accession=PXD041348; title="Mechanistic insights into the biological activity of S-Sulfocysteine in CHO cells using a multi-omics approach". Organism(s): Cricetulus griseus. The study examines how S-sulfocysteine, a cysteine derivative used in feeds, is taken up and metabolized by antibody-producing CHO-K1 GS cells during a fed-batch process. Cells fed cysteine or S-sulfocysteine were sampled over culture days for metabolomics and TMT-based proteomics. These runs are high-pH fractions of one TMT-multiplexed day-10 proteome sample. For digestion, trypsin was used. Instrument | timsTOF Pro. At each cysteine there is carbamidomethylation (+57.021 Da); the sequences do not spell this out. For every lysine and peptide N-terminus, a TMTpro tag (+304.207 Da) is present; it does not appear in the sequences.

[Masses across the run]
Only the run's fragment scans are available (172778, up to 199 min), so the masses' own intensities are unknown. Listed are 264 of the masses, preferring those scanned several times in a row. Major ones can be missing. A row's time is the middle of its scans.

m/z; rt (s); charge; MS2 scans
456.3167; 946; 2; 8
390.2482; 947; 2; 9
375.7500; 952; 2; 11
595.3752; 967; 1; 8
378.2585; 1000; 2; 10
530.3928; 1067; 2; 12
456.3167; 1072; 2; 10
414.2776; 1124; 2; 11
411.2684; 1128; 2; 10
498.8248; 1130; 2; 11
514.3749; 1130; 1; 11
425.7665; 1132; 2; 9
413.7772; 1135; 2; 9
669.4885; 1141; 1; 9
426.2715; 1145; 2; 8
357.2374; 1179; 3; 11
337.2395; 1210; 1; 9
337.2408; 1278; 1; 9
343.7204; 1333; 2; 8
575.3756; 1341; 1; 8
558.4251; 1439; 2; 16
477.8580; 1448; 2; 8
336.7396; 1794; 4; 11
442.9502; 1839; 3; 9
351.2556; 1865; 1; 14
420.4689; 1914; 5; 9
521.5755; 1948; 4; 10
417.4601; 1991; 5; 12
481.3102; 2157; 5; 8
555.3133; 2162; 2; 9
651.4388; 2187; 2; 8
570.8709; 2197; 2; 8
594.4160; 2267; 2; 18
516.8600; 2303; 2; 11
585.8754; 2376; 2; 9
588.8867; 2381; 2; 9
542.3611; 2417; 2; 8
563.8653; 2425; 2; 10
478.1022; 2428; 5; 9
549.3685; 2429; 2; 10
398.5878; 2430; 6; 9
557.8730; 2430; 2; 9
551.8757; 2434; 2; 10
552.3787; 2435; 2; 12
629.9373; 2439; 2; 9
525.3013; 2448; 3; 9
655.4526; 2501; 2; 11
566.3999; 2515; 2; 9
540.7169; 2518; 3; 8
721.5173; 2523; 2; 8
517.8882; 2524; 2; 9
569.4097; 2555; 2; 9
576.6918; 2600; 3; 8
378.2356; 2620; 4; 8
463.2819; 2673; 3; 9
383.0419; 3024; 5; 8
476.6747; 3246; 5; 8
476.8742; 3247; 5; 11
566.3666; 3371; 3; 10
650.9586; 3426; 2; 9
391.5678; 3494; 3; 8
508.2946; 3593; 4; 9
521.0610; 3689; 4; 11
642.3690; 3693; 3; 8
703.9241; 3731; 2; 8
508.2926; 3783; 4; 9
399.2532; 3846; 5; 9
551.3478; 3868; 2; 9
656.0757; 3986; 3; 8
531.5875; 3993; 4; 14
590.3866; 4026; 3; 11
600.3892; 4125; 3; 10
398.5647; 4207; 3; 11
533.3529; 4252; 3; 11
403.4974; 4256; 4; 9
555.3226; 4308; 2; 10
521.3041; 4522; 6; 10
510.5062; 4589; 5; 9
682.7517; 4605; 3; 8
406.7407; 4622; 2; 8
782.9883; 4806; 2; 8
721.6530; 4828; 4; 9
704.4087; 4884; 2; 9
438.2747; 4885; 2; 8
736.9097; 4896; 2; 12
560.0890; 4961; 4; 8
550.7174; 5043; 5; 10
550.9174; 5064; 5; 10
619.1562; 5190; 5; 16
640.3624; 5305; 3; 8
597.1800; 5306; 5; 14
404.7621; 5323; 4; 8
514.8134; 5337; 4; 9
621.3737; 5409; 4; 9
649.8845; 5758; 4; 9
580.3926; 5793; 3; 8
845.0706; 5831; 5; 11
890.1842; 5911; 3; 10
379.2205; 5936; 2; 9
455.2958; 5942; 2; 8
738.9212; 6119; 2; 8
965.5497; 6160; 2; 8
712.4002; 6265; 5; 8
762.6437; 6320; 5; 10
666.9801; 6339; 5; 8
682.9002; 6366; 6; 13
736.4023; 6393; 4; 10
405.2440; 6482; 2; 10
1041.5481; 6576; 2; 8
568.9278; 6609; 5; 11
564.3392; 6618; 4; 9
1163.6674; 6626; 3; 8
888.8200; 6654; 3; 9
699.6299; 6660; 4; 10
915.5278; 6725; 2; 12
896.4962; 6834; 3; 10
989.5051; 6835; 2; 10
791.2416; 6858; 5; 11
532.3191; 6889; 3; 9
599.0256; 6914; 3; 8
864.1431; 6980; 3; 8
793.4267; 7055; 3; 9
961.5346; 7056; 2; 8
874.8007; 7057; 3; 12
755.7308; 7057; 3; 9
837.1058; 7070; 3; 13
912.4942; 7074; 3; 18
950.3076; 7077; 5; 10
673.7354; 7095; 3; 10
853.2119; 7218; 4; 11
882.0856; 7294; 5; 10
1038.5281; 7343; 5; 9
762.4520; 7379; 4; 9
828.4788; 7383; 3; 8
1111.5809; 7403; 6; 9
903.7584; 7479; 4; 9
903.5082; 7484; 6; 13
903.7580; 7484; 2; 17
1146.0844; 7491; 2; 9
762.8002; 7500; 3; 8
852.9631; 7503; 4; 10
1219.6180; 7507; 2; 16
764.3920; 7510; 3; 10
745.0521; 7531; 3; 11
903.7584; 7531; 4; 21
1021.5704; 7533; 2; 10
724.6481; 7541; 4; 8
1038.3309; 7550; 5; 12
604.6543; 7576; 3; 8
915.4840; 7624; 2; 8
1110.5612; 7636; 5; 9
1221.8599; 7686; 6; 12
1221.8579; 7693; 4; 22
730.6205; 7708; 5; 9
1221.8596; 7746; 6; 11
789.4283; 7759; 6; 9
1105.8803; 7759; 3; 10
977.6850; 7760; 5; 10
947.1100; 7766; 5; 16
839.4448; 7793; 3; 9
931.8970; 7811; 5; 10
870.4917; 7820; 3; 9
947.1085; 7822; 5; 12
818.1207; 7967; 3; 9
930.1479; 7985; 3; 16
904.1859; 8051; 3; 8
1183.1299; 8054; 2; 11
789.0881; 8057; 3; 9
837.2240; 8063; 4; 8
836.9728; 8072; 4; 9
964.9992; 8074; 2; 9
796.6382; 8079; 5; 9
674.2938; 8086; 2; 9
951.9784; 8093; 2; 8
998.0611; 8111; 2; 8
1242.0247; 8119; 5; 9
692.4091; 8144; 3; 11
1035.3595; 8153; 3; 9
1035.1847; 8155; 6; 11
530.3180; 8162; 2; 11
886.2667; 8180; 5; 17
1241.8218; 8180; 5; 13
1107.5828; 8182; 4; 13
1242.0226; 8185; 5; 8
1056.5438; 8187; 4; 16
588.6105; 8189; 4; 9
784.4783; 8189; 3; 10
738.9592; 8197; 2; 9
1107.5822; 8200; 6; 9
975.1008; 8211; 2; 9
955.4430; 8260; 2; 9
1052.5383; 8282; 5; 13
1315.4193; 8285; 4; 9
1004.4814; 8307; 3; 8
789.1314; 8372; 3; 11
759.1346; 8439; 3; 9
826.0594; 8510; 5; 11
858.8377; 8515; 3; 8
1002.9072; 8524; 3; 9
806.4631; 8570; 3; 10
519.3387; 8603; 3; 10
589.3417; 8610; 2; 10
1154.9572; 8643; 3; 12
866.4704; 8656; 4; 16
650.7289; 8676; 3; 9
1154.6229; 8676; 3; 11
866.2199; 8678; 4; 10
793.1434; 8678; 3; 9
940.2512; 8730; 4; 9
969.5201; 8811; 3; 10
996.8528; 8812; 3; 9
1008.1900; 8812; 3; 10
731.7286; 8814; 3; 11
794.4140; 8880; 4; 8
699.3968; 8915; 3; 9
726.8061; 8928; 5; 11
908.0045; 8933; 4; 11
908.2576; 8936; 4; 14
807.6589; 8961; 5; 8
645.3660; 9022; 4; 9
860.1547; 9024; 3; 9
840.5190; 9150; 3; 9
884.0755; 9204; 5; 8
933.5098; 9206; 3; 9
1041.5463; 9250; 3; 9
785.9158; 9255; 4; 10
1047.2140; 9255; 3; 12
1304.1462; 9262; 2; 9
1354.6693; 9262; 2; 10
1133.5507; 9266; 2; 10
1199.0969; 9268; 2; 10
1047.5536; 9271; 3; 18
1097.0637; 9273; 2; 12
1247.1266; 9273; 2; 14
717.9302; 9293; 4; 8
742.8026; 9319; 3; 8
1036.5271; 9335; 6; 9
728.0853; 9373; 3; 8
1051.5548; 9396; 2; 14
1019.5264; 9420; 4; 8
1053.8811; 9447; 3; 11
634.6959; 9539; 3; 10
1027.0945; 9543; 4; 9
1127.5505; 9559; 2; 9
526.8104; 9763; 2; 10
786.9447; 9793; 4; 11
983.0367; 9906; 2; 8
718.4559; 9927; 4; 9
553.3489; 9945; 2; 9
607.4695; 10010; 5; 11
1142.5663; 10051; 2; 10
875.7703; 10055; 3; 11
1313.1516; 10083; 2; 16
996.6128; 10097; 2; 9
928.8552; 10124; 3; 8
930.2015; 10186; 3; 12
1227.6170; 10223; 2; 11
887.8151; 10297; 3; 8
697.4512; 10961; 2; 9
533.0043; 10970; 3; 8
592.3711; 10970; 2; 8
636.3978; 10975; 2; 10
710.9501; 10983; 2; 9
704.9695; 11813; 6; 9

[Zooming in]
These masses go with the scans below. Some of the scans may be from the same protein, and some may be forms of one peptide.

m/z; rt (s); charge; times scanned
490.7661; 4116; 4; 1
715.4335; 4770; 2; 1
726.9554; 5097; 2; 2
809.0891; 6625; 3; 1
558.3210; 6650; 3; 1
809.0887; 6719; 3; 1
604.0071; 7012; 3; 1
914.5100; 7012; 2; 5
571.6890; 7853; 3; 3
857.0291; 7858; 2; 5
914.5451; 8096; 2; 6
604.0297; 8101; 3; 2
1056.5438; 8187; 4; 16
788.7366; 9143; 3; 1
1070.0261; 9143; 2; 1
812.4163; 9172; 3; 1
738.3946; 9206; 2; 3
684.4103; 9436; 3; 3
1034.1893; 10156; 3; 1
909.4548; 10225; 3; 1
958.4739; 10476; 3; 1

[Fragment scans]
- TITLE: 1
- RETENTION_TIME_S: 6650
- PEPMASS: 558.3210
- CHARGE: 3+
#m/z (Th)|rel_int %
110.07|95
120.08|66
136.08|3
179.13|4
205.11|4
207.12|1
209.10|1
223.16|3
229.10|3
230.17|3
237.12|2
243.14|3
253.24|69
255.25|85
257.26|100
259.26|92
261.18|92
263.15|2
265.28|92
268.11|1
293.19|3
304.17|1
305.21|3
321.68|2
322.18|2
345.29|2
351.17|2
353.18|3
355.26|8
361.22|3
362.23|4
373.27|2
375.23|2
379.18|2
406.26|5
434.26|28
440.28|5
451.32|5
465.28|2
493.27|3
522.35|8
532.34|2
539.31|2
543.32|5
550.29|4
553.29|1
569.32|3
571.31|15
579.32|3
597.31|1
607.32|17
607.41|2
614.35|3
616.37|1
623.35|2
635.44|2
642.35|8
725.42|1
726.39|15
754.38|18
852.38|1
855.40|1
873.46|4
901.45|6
Sequence: GMGGFFHIAK
Probability correct: 0.98
Source protein: Cathepsin L (LOC100768693, G3INC5)
Marked peaks:
ion	m/z
imm. H	110.07
imm. F	120.08
cleaved tag	305.21
internal-HIA	322.18
b1	362.23
y1	451.32
a2	465.28
b2	493.27
y2	522.35
b3	550.29
a4	579.32
b4	607.32
y3	635.44
a5	726.39
b5	754.38
a6	873.46
b6	901.45

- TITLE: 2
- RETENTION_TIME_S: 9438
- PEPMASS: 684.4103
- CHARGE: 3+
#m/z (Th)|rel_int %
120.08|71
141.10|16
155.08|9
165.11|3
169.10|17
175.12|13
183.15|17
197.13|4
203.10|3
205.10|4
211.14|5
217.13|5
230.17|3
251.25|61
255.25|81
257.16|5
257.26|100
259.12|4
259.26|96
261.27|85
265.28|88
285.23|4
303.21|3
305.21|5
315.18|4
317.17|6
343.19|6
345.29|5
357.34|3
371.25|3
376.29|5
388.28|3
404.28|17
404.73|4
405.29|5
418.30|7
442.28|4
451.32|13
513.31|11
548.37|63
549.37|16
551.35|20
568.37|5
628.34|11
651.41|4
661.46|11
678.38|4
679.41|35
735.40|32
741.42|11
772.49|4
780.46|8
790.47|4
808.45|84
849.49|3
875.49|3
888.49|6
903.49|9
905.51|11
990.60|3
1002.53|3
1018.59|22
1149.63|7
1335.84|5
Sequence: VFQEPLMLQLPK
Probability correct: 0.99
Source protein: Cathepsin L (LOC100768693, G3INC5)
Marked peaks:
ion	m/z
imm. F	120.08
cleaved tag	305.21
a1	376.29
b1	404.28
y1	451.32
y2	548.37
b2	551.35
a3	651.41
y3	661.46
b3	679.41
y4-NH3	772.49
a4	780.46
b4	808.45
b5	905.51
a6	990.60
b6	1018.59
b7	1149.63

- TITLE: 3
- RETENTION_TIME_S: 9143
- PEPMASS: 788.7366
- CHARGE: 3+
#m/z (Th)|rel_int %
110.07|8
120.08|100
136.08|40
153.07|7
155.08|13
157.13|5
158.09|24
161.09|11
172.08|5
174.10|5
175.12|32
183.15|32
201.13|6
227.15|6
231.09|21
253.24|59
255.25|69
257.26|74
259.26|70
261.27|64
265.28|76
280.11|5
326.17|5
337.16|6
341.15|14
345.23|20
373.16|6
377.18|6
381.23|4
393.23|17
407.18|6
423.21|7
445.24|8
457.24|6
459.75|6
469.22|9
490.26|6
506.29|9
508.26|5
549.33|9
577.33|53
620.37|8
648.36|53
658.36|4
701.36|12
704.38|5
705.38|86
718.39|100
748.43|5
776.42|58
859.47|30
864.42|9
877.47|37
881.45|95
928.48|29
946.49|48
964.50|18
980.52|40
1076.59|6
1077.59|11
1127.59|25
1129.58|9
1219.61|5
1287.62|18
Sequence: SGGAAGATSLCFVYPLDFAR
Probability correct: 0.99
Source protein: ADP/ATP translocase (Slc25a5, A0A8C2LJ81)
Marked peaks:
ion	m/z
imm. F	120.08
imm. Y	136.08
y1-NH3	158.09
y1	175.12
internal-PLD	326.17
y3	393.23
b3	506.29
y4	508.26
a4	549.33
b4	577.33
b5	648.36
y6-NH3	701.36
b6	705.38
y6	718.39
b7	776.42
y7-NH3	864.42
b8	877.47
y7	881.45
b9-H2O	946.49
b9	964.50
y8	980.52
b10	1077.59
y9	1127.59
b11-H2O	1219.61
y10	1287.62

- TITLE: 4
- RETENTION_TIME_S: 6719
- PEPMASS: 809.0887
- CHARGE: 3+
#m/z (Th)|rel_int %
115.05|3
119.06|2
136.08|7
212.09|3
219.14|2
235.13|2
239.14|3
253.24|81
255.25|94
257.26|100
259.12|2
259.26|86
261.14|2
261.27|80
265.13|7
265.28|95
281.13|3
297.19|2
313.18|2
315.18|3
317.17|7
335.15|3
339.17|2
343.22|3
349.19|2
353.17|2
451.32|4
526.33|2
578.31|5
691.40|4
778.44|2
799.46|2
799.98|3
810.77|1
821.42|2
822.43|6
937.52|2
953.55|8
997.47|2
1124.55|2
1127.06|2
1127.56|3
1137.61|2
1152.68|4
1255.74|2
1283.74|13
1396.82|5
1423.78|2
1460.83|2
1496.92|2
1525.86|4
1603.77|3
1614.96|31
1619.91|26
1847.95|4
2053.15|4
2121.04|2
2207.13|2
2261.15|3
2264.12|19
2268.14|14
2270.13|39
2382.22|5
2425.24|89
Sequence: GTDIMYTGTIDCWRK
Probability correct: 0.90
Source protein: ADP/ATP translocase (Slc25a5, A0A8C2LJ81)
Marked peaks:
ion	m/z
imm. Y	136.08
y1	451.32
b3	578.31
b4	691.40
b5	822.43
y12	1847.95
p	2425.24

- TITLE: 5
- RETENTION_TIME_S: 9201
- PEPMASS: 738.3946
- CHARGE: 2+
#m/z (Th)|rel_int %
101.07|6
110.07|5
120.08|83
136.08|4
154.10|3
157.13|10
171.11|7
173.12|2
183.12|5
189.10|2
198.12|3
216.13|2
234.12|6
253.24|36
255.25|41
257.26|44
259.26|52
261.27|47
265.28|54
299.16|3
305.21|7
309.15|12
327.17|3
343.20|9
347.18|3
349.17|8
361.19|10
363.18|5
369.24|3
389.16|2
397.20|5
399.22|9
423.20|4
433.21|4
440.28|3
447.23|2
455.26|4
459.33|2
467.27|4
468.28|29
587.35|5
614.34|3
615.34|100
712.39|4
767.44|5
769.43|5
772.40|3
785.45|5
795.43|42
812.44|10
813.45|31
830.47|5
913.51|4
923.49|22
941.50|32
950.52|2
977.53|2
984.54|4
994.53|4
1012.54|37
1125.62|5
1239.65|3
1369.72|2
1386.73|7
Sequence: YFPTQALNFA
Probability correct: 0.99
Source protein: ADP/ATP translocase (Slc25a5, A0A8C2LJ81)
Marked peaks:
ion	m/z
imm. Q	101.07
imm. F	120.08
imm. Y	136.08
cleaved tag	305.21
a1	440.28
y4-NH3	447.23
b1	468.28
a2	587.35
b2	615.34
b3	712.39
a4	785.45
b4-H2O	795.43
b4	813.45
a5	913.51
b5-H2O	923.49
b5	941.50
a6	984.54
b6-H2O	994.53
b6	1012.54
b7	1125.62
b9	1386.73

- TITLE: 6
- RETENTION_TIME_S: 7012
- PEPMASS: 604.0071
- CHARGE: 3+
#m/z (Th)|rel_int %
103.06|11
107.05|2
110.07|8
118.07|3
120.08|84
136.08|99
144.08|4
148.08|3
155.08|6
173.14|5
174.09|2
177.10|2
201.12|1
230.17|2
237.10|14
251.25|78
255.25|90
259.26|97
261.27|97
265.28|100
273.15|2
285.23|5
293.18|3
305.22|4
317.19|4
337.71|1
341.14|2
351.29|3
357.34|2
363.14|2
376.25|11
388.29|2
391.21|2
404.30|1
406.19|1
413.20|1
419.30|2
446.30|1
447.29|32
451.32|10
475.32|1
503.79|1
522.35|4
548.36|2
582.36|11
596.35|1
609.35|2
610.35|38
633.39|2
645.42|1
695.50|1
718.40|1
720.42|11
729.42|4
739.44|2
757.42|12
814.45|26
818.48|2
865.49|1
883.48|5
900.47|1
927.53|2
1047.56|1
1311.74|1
Sequence: AAYFGIYDT[Dehydrated]AK
Probability correct: 0.60
Alternative assignments: AAYFGIYD[Dehydrated]TAK 0.30
The fragments leave the site open.
Source protein: ADP/ATP translocase (Slc25a5, A0A8C2LJ81)
Marked peaks (top candidate):
ion	m/z
imm. F	120.08
imm. Y	136.08
cleaved tag	305.22
b1	376.25
a2	419.30
b2	447.29
y1	451.32
y2	522.35
a3	582.36
b3	610.35
y4	720.42
a4	729.42
b4	757.42
b5	814.45
y5	883.48
b6	927.53

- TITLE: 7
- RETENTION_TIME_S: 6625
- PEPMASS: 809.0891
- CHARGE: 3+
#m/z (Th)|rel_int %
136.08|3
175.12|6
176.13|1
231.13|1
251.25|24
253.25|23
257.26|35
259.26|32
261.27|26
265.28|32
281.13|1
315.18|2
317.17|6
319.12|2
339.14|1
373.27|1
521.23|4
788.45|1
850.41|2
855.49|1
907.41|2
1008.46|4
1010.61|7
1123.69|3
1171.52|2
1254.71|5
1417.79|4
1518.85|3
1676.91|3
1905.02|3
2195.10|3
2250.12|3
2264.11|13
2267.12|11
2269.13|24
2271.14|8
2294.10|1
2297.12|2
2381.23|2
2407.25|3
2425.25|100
Sequence: KGTDIMYTGTIDCWR
Probability correct: 0.90
Source protein: ADP/ATP translocase (Slc25a5, A0A8C2LJ81)
Marked peaks:
ion	m/z
imm. Y	136.08
y1	175.12
y3	521.23
y7	907.41
y8	1008.46
b4	1010.61
b5	1123.69
y9	1171.52
b7	1417.79
b8	1518.85
b10	1676.91
b12	1905.02
p	2425.25

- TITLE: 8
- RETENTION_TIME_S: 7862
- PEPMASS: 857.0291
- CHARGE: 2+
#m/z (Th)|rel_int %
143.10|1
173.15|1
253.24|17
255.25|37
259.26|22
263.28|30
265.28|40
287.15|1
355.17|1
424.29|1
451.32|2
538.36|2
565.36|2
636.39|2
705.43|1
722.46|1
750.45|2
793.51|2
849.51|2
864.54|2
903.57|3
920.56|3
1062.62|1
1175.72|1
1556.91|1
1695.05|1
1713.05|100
Sequence: FLAGGVAAAISK
Probability correct: 0.90
Source protein: ADP/ATP translocase (Slc25a5, A0A8C2LJ81)
Marked peaks:
ion	m/z
a1	424.29
y1	451.32
y2	538.36
b2	565.36
y4	722.46
b5	750.45
y5	793.51
b6	849.51
y6	864.54
b7	920.56
b9	1062.62
b10	1175.72
p	1713.05

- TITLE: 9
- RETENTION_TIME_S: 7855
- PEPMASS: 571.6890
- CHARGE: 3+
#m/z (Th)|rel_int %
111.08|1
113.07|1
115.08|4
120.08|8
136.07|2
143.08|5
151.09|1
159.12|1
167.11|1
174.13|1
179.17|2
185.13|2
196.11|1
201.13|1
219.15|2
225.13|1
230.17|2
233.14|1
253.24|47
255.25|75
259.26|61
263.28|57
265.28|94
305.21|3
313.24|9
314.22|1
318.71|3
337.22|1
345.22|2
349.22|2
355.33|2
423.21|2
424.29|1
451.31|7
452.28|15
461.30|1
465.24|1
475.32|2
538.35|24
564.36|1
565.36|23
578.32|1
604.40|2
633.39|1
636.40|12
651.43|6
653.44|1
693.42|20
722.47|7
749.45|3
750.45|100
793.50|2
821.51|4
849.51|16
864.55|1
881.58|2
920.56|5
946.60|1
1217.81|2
Same neutral mass as scan 8, in a different charge state and at about the same time. Recurring here: that scan's b5, b6, b7, y1, y2, y4, y5 and y6.
Sequence: FLAGGVAAAISK
Probability correct: 0.99
Source protein: ADP/ATP translocase (Slc25a5, A0A8C2LJ81)
Marked peaks:
ion	m/z
imm. F	120.08
cleaved tag	305.21
a1	424.29
y1	451.31
b1	452.28
y2	538.35
b2	565.36
b3	636.40
y3	651.43
b4	693.42
y4	722.47
b5	750.45
y5	793.50
a6	821.51
b6	849.51
y6	864.55
b7	920.56
y7-NH3	946.60

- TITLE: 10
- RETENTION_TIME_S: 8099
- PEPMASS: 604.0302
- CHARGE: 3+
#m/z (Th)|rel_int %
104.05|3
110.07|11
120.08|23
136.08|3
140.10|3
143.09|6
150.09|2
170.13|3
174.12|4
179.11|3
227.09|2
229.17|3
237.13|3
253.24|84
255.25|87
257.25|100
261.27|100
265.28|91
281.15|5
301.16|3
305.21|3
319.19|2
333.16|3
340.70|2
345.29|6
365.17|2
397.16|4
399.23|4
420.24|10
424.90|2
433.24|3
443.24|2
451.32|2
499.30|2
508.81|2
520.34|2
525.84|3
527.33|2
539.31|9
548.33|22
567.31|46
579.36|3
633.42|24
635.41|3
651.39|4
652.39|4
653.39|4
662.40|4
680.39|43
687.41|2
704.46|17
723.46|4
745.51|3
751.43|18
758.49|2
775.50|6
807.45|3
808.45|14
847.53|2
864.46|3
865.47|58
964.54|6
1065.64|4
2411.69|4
Sequence: DFLAGGVAAAIS[Dehydrated]K
Probability correct: 0.85
Source protein: ADP/ATP translocase (Slc25a5, A0A8C2LJ81)
Marked peaks:
ion	m/z
imm. F	120.08
b1	420.24
y1	451.32
y2	520.34
a2	539.31
b2	567.31
y3	633.42
a3	652.39
b3	680.39
y12-NH3++	687.41
y4	704.46
b4	751.43
y5	775.50
b5	808.45
b6	865.47
b7	964.54

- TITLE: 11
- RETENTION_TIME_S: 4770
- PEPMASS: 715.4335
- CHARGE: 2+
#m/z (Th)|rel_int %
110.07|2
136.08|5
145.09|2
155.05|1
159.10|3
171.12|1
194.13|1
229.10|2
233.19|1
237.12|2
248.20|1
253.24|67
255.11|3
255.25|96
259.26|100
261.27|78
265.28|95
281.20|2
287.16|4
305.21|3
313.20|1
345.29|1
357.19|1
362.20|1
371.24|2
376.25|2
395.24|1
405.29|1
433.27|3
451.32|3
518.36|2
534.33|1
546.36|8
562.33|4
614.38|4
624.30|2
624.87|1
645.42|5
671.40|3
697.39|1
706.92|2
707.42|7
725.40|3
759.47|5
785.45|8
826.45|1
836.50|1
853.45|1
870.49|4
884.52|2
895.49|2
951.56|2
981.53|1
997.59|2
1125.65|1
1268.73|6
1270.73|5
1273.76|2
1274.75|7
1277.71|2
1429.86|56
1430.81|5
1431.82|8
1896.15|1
Sequence: QLVNGYK
Probability correct: 0.90
Source protein: Cathepsin L (LOC100768693, G3INC5)
Marked peaks:
ion	m/z
imm. Y	136.08
cleaved tag	305.21
a1	405.29
b1	433.27
y1	451.32
a2	518.36
b2	546.36
y2	614.38
b3	645.42
y3	671.40
p-NH3++	706.92
b4	759.47
y4	785.45
y5	884.52
y6	997.59
p	1429.86

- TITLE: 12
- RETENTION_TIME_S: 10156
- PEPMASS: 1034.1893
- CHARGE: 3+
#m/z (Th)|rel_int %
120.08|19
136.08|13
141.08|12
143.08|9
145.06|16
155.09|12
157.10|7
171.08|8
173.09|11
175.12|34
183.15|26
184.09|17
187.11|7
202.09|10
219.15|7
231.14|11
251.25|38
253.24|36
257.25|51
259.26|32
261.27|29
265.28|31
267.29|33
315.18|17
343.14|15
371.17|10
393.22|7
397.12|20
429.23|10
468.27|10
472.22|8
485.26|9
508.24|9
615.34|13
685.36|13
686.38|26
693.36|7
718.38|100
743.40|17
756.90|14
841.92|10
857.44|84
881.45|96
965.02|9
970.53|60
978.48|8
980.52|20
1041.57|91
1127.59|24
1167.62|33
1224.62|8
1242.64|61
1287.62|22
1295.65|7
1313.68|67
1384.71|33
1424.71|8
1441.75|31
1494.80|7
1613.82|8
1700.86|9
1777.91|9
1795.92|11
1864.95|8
Against scan 3, this peptide measures about 736.36 Da heavier. The peaks in common include that scan's y1, y3, y4, y6, y7, y8, y9 and y10. Shifted by that mass: scan 3's b3 to 1242.64 (b10 here), b4 to 1313.68 (b11 here), b5 to 1384.71 (b12 here), b6 to 1441.75 (b13 here), b8 to 1613.82 (b15 here).
Sequence: YFAGNLASGGAAGATSLCFVYPLDFAR
Probability correct: 0.99
Source protein: ADP/ATP translocase (Slc25a5, A0A8C2LJ81)
Marked peaks:
ion	m/z
imm. F	120.08
imm. Y	136.08
internal-SG	145.06
internal-AT	173.09
y1	175.12
y3	393.22
b1	468.27
y4	508.24
b2	615.34
b3	686.38
y6	718.38
b4	743.40
b5	857.44
y7	881.45
b6	970.53
y19-NH3++	978.48
y8	980.52
b7	1041.57
y9	1127.59
b9-H2O	1167.62
b10-H2O	1224.62
b10	1242.64
y10	1287.62
b11-H2O	1295.65
b11	1313.68
b12	1384.71
b13-NH3	1424.71
b13	1441.75
b15	1613.82
b16	1700.86
b17-H2O	1795.92

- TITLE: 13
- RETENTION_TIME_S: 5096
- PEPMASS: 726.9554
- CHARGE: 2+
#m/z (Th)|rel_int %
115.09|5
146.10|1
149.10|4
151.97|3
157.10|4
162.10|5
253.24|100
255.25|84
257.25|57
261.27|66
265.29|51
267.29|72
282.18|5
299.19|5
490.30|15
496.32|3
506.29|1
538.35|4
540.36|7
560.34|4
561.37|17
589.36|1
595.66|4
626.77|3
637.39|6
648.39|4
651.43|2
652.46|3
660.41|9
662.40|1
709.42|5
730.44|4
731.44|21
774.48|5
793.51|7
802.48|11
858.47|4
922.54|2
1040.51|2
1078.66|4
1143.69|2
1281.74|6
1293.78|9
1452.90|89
Against scan 8, this peptide measures about 260.15 Da lighter. Recurring here: that scan's y2 and y5. Moved by the same mass: that scan's b5 to 490.30 (b3 here), b6 to 589.36 (b4 here), b7 to 660.41 (b5 here), b9 to 802.48 (b7 here).
Sequence: AGGVAAAISK
Probability correct: 0.75
Source protein: ADP/ATP translocase (Slc25a5, A0A8C2LJ81), if the peptide is right
Marked peaks:
ion	m/z
b3	490.30
y2	538.35
a4	561.37
b4	589.36
y3	651.43
b5	660.41
b6	731.44
a7	774.48
y5	793.51
b7	802.48
p	1452.90

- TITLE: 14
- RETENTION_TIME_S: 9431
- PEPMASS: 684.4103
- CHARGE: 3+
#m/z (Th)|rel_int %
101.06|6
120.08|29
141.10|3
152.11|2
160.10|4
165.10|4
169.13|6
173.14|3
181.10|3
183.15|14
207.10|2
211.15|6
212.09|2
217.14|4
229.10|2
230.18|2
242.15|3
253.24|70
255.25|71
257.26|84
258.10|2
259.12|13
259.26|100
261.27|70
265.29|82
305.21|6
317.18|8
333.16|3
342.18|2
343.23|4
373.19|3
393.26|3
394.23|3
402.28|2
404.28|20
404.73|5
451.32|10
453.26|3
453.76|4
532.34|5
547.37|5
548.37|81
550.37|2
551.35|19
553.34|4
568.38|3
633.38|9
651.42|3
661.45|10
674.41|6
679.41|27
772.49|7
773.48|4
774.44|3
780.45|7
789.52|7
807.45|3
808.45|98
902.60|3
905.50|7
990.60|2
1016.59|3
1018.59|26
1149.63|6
The same precursor as scan 2 and at about the same time. Recurring here: scan 2's b3, b4, b5, b6, b7, y1, y2 and y3.
Sequence: VFQEPLMLQLPK
Probability correct: 0.99
Source protein: Cathepsin L (LOC100768693, G3INC5)
Marked peaks:
ion	m/z
imm. F	120.08
cleaved tag	305.21
internal-PLM	342.18
b1	404.28
y1	451.32
y2	548.37
b2	551.35
a3	651.42
y3	661.45
b3	679.41
y4-NH3	772.49
a4	780.45
y4	789.52
b4	808.45
y5	902.60
b5	905.50
b6	1018.59
b7	1149.63

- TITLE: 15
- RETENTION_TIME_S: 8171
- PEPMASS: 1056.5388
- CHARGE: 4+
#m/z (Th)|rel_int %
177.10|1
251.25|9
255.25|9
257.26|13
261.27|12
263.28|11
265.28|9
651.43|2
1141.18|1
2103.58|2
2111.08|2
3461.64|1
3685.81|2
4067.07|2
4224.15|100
Sequence: no confident match

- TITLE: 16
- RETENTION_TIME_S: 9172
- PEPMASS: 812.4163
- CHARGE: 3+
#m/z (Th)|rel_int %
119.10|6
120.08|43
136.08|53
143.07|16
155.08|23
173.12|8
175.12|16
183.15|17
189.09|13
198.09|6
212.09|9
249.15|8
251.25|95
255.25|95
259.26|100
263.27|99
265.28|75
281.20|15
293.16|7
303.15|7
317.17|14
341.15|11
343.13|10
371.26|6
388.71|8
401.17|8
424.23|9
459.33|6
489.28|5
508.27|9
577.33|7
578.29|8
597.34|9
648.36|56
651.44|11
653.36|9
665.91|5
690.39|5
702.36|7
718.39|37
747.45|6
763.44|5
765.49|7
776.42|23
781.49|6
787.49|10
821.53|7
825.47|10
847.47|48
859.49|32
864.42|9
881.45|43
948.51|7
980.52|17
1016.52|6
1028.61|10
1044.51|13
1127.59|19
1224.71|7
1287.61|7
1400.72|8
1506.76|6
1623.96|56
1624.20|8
Relative to scan 3, the neutral mass is about 71.04 Da heavier. Shared peaks include scan 3's y1, y6, y7, y8, y9 and y10. Shifted by that mass: scan 3's b3 to 577.33 (b4 here), b4 to 648.36 (b5 here), b6 to 776.42 (b7 here), b8 to 948.51 (b9 here).
Sequence: ASGGAAGATSLCFVYPLDFAR
Probability correct: 0.99
Source protein: ADP/ATP translocase (Slc25a5, A0A8C2LJ81)
Marked peaks:
ion	m/z
imm. F	120.08
imm. Y	136.08
y1	175.12
b4	577.33
b5	648.36
y6	718.39
b7	776.42
y7-NH3	864.42
y7	881.45
b9	948.51
y8	980.52
y9	1127.59
y10	1287.61

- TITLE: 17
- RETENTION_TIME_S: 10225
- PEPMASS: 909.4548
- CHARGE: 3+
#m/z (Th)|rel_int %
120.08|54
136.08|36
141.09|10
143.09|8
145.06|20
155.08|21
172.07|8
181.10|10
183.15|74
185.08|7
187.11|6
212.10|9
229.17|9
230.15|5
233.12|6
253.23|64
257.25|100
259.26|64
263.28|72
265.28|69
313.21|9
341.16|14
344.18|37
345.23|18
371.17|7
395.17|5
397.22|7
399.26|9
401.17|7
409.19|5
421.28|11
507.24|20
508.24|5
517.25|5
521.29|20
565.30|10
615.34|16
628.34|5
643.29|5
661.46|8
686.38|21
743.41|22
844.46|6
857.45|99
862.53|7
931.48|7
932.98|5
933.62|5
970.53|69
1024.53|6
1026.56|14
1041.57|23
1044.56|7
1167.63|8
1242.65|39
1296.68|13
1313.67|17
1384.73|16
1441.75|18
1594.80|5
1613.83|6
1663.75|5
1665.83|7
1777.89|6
Relative to scan 12, this peptide measures about 374.20 Da lighter. The peaks in common include scan 12's b5, b6, b7, b10, b11, b12, b13 and b15. Moved by the same mass: that scan's y6 to 344.18 (y3 here), y7 to 507.24 (y4 here).
Sequence: YFAGNLASGGAAGATSLCFVYPLD
Probability correct: 0.99
Source protein: ADP/ATP translocase (Slc25a5, A0A8C2LJ81)
Marked peaks:
ion	m/z
imm. F	120.08
imm. Y	136.08
y3	344.18
y4	507.24
b2	615.34
b3	686.38
b4	743.41
b5	857.45
b6	970.53
b7	1041.57
b10	1242.65
b11	1313.67
b12	1384.73
b13	1441.75
b15	1613.83

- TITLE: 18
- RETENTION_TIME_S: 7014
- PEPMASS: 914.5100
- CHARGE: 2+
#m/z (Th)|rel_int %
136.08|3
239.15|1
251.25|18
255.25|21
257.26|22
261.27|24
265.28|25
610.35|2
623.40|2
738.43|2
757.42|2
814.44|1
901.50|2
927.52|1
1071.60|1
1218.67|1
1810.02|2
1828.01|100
Sequence: AAYFGIYDTAK
Probability correct: 0.90
Source protein: ADP/ATP translocase (Slc25a5, A0A8C2LJ81)
Marked peaks:
ion	m/z
imm. Y	136.08
b3	610.35
y3	623.40
y4	738.43
b4	757.42
b5	814.44
y5	901.50
b6	927.52
y7	1071.60
y8	1218.67
p	1828.01

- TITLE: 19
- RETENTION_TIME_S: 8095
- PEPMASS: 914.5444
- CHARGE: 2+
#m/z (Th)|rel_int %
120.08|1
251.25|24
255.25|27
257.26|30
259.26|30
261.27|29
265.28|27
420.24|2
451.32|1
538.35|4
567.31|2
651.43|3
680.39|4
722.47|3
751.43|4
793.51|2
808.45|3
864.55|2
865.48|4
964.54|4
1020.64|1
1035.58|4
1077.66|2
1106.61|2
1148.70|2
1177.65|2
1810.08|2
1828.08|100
Against scan 10, the neutral mass is about 18.01 Da heavier. Recurring here: that scan's b1, b2, b3, b4, b5, b7 and y1. Shifted by that mass: scan 10's y2 to 538.35, y3 to 651.43, y4 to 722.47, y5 to 793.51.
Sequence: DFLAGGVAAAISK
Probability correct: 0.99
Source protein: ADP/ATP translocase (Slc25a5, A0A8C2LJ81)
Marked peaks:
ion	m/z
imm. F	120.08
b1	420.24
y1	451.32
y2	538.35
b2	567.31
y3	651.43
b3	680.39
y4	722.47
b4	751.43
y5	793.51
b5	808.45
y6	864.55
b7	964.54
y8	1020.64
b8	1035.58
y9	1077.66
b9	1106.61
y10	1148.70
b10	1177.65
p	1828.08

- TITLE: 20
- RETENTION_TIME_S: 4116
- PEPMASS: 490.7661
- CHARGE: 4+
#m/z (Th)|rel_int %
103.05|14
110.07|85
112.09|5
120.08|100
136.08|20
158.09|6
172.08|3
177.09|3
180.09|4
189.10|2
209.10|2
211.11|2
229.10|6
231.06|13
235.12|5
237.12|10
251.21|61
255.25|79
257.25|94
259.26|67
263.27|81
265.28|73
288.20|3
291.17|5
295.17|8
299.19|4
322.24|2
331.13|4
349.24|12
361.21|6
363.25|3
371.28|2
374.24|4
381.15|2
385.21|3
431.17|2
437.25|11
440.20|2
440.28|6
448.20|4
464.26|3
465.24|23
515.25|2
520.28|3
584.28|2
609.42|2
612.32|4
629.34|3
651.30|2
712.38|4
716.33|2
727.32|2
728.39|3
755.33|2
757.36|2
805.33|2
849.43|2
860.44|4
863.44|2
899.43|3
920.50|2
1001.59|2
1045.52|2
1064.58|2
Sequence: not identified

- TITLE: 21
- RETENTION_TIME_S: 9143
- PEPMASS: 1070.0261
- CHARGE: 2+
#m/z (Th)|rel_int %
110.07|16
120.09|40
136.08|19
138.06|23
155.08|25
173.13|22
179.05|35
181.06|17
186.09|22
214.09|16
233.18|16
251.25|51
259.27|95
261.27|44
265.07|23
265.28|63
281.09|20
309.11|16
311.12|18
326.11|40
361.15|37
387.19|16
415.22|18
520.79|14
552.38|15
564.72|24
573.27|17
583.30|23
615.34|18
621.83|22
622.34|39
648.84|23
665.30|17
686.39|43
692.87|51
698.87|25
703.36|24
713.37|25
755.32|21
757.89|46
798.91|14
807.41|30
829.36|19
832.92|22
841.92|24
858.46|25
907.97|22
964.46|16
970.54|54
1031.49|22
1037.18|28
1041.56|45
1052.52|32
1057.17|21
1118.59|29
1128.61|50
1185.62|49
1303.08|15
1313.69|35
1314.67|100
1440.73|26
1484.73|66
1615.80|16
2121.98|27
Against scan 17, the neutral mass is about 587.30 Da lighter. The peaks in common include scan 17's b2, b3, b6, b7 and b11.
Sequence: YFAGNLASGGAAGATSLCF
Probability correct: 0.90
Source protein: ADP/ATP translocase (Slc25a5, A0A8C2LJ81)
Marked peaks:
ion	m/z
y2	326.11
b2	615.34
b3	686.39
b6	970.54
b7	1041.56
b8	1128.61
b9	1185.62
b11	1313.69

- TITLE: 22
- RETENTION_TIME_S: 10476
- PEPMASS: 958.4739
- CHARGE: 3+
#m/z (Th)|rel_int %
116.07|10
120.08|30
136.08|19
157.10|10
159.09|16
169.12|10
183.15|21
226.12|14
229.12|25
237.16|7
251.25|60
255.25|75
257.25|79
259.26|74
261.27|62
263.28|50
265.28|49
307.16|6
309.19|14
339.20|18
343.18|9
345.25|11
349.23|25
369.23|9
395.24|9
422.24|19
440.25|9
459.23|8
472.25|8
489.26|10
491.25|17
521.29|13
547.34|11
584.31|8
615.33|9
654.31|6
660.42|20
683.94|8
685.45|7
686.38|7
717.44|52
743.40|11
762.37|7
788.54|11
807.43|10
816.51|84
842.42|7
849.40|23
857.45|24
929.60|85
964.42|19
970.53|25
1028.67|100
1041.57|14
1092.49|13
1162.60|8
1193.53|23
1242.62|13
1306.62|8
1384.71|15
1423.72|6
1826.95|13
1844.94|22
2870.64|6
Compared with scan 17, the neutral mass is about 147.06 Da heavier. Recurring here: scan 17's b3, b4, b5, b6, b7 and b12. Shifted by that mass: that scan's y3 to 491.25 (y4 here), y4 to 654.31 (y5 here).
Sequence: YFAGNLASGGAAGATSLCFVYPLDF
Probability correct: 0.90
Source protein: ADP/ATP translocase (Slc25a5, A0A8C2LJ81)
Marked peaks:
ion	m/z
imm. F	120.08
imm. Y	136.08
y4	491.25
y5	654.31
b3	686.38
b4	743.40
b5	857.45
b6	970.53
b7	1041.57
b12	1384.71
b13-H2O	1423.72

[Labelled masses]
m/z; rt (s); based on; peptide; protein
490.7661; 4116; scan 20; no label; -
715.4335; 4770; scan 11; QLVNGYK; Cathepsin L (G3INC5)
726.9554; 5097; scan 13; AGGVAAAISK (uncertain); Slc25a5, if the peptide is right
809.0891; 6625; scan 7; KGTDIMYTGTIDCWR; Slc25a5
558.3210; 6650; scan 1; GMGGFFHIAK; Cathepsin L (G3INC5)
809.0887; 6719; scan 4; GTDIMYTGTIDCWRK; Slc25a5
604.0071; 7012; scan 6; AAYFGIYDT[Dehydrated]AK (site uncertain); Slc25a5
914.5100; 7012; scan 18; AAYFGIYDTAK; Slc25a5
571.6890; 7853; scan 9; FLAGGVAAAISK; Slc25a5
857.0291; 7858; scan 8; FLAGGVAAAISK; Slc25a5
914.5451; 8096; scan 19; DFLAGGVAAAISK; Slc25a5
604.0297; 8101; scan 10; DFLAGGVAAAIS[Dehydrated]K; Slc25a5
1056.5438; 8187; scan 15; no label; -
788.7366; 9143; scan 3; SGGAAGATSLCFVYPLDFAR; Slc25a5
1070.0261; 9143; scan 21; YFAGNLASGGAAGATSLCF; Slc25a5
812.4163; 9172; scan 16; ASGGAAGATSLCFVYPLDFAR; Slc25a5
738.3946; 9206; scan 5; YFPTQALNFA; Slc25a5
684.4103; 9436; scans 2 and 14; VFQEPLMLQLPK; Cathepsin L (G3INC5)
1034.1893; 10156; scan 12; YFAGNLASGGAAGATSLCFVYPLDFAR; Slc25a5
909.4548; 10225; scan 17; YFAGNLASGGAAGATSLCFVYPLD; Slc25a5
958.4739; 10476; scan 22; YFAGNLASGGAAGATSLCFVYPLDF; Slc25a5

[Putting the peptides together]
- Scans 1, 2, 11 and 14: 3 peptides of Cathepsin L (LOC100768693, G3INC5). These scans cover residues 90-96, 105-116 and 307-316 of its 333 residues.
- Scans 3, 4, 5, 6, 7, 8, 9, 10, 12, 16, 17, 18, 19, 21 and 22: 12 peptides of ADP/ATP translocase (Slc25a5, A0A8C2LJ81). These scans cover residues 11-23, 81-90, 112-138, 189-199 and 245-260 of its 298 residues. Scan 13 may belong here too.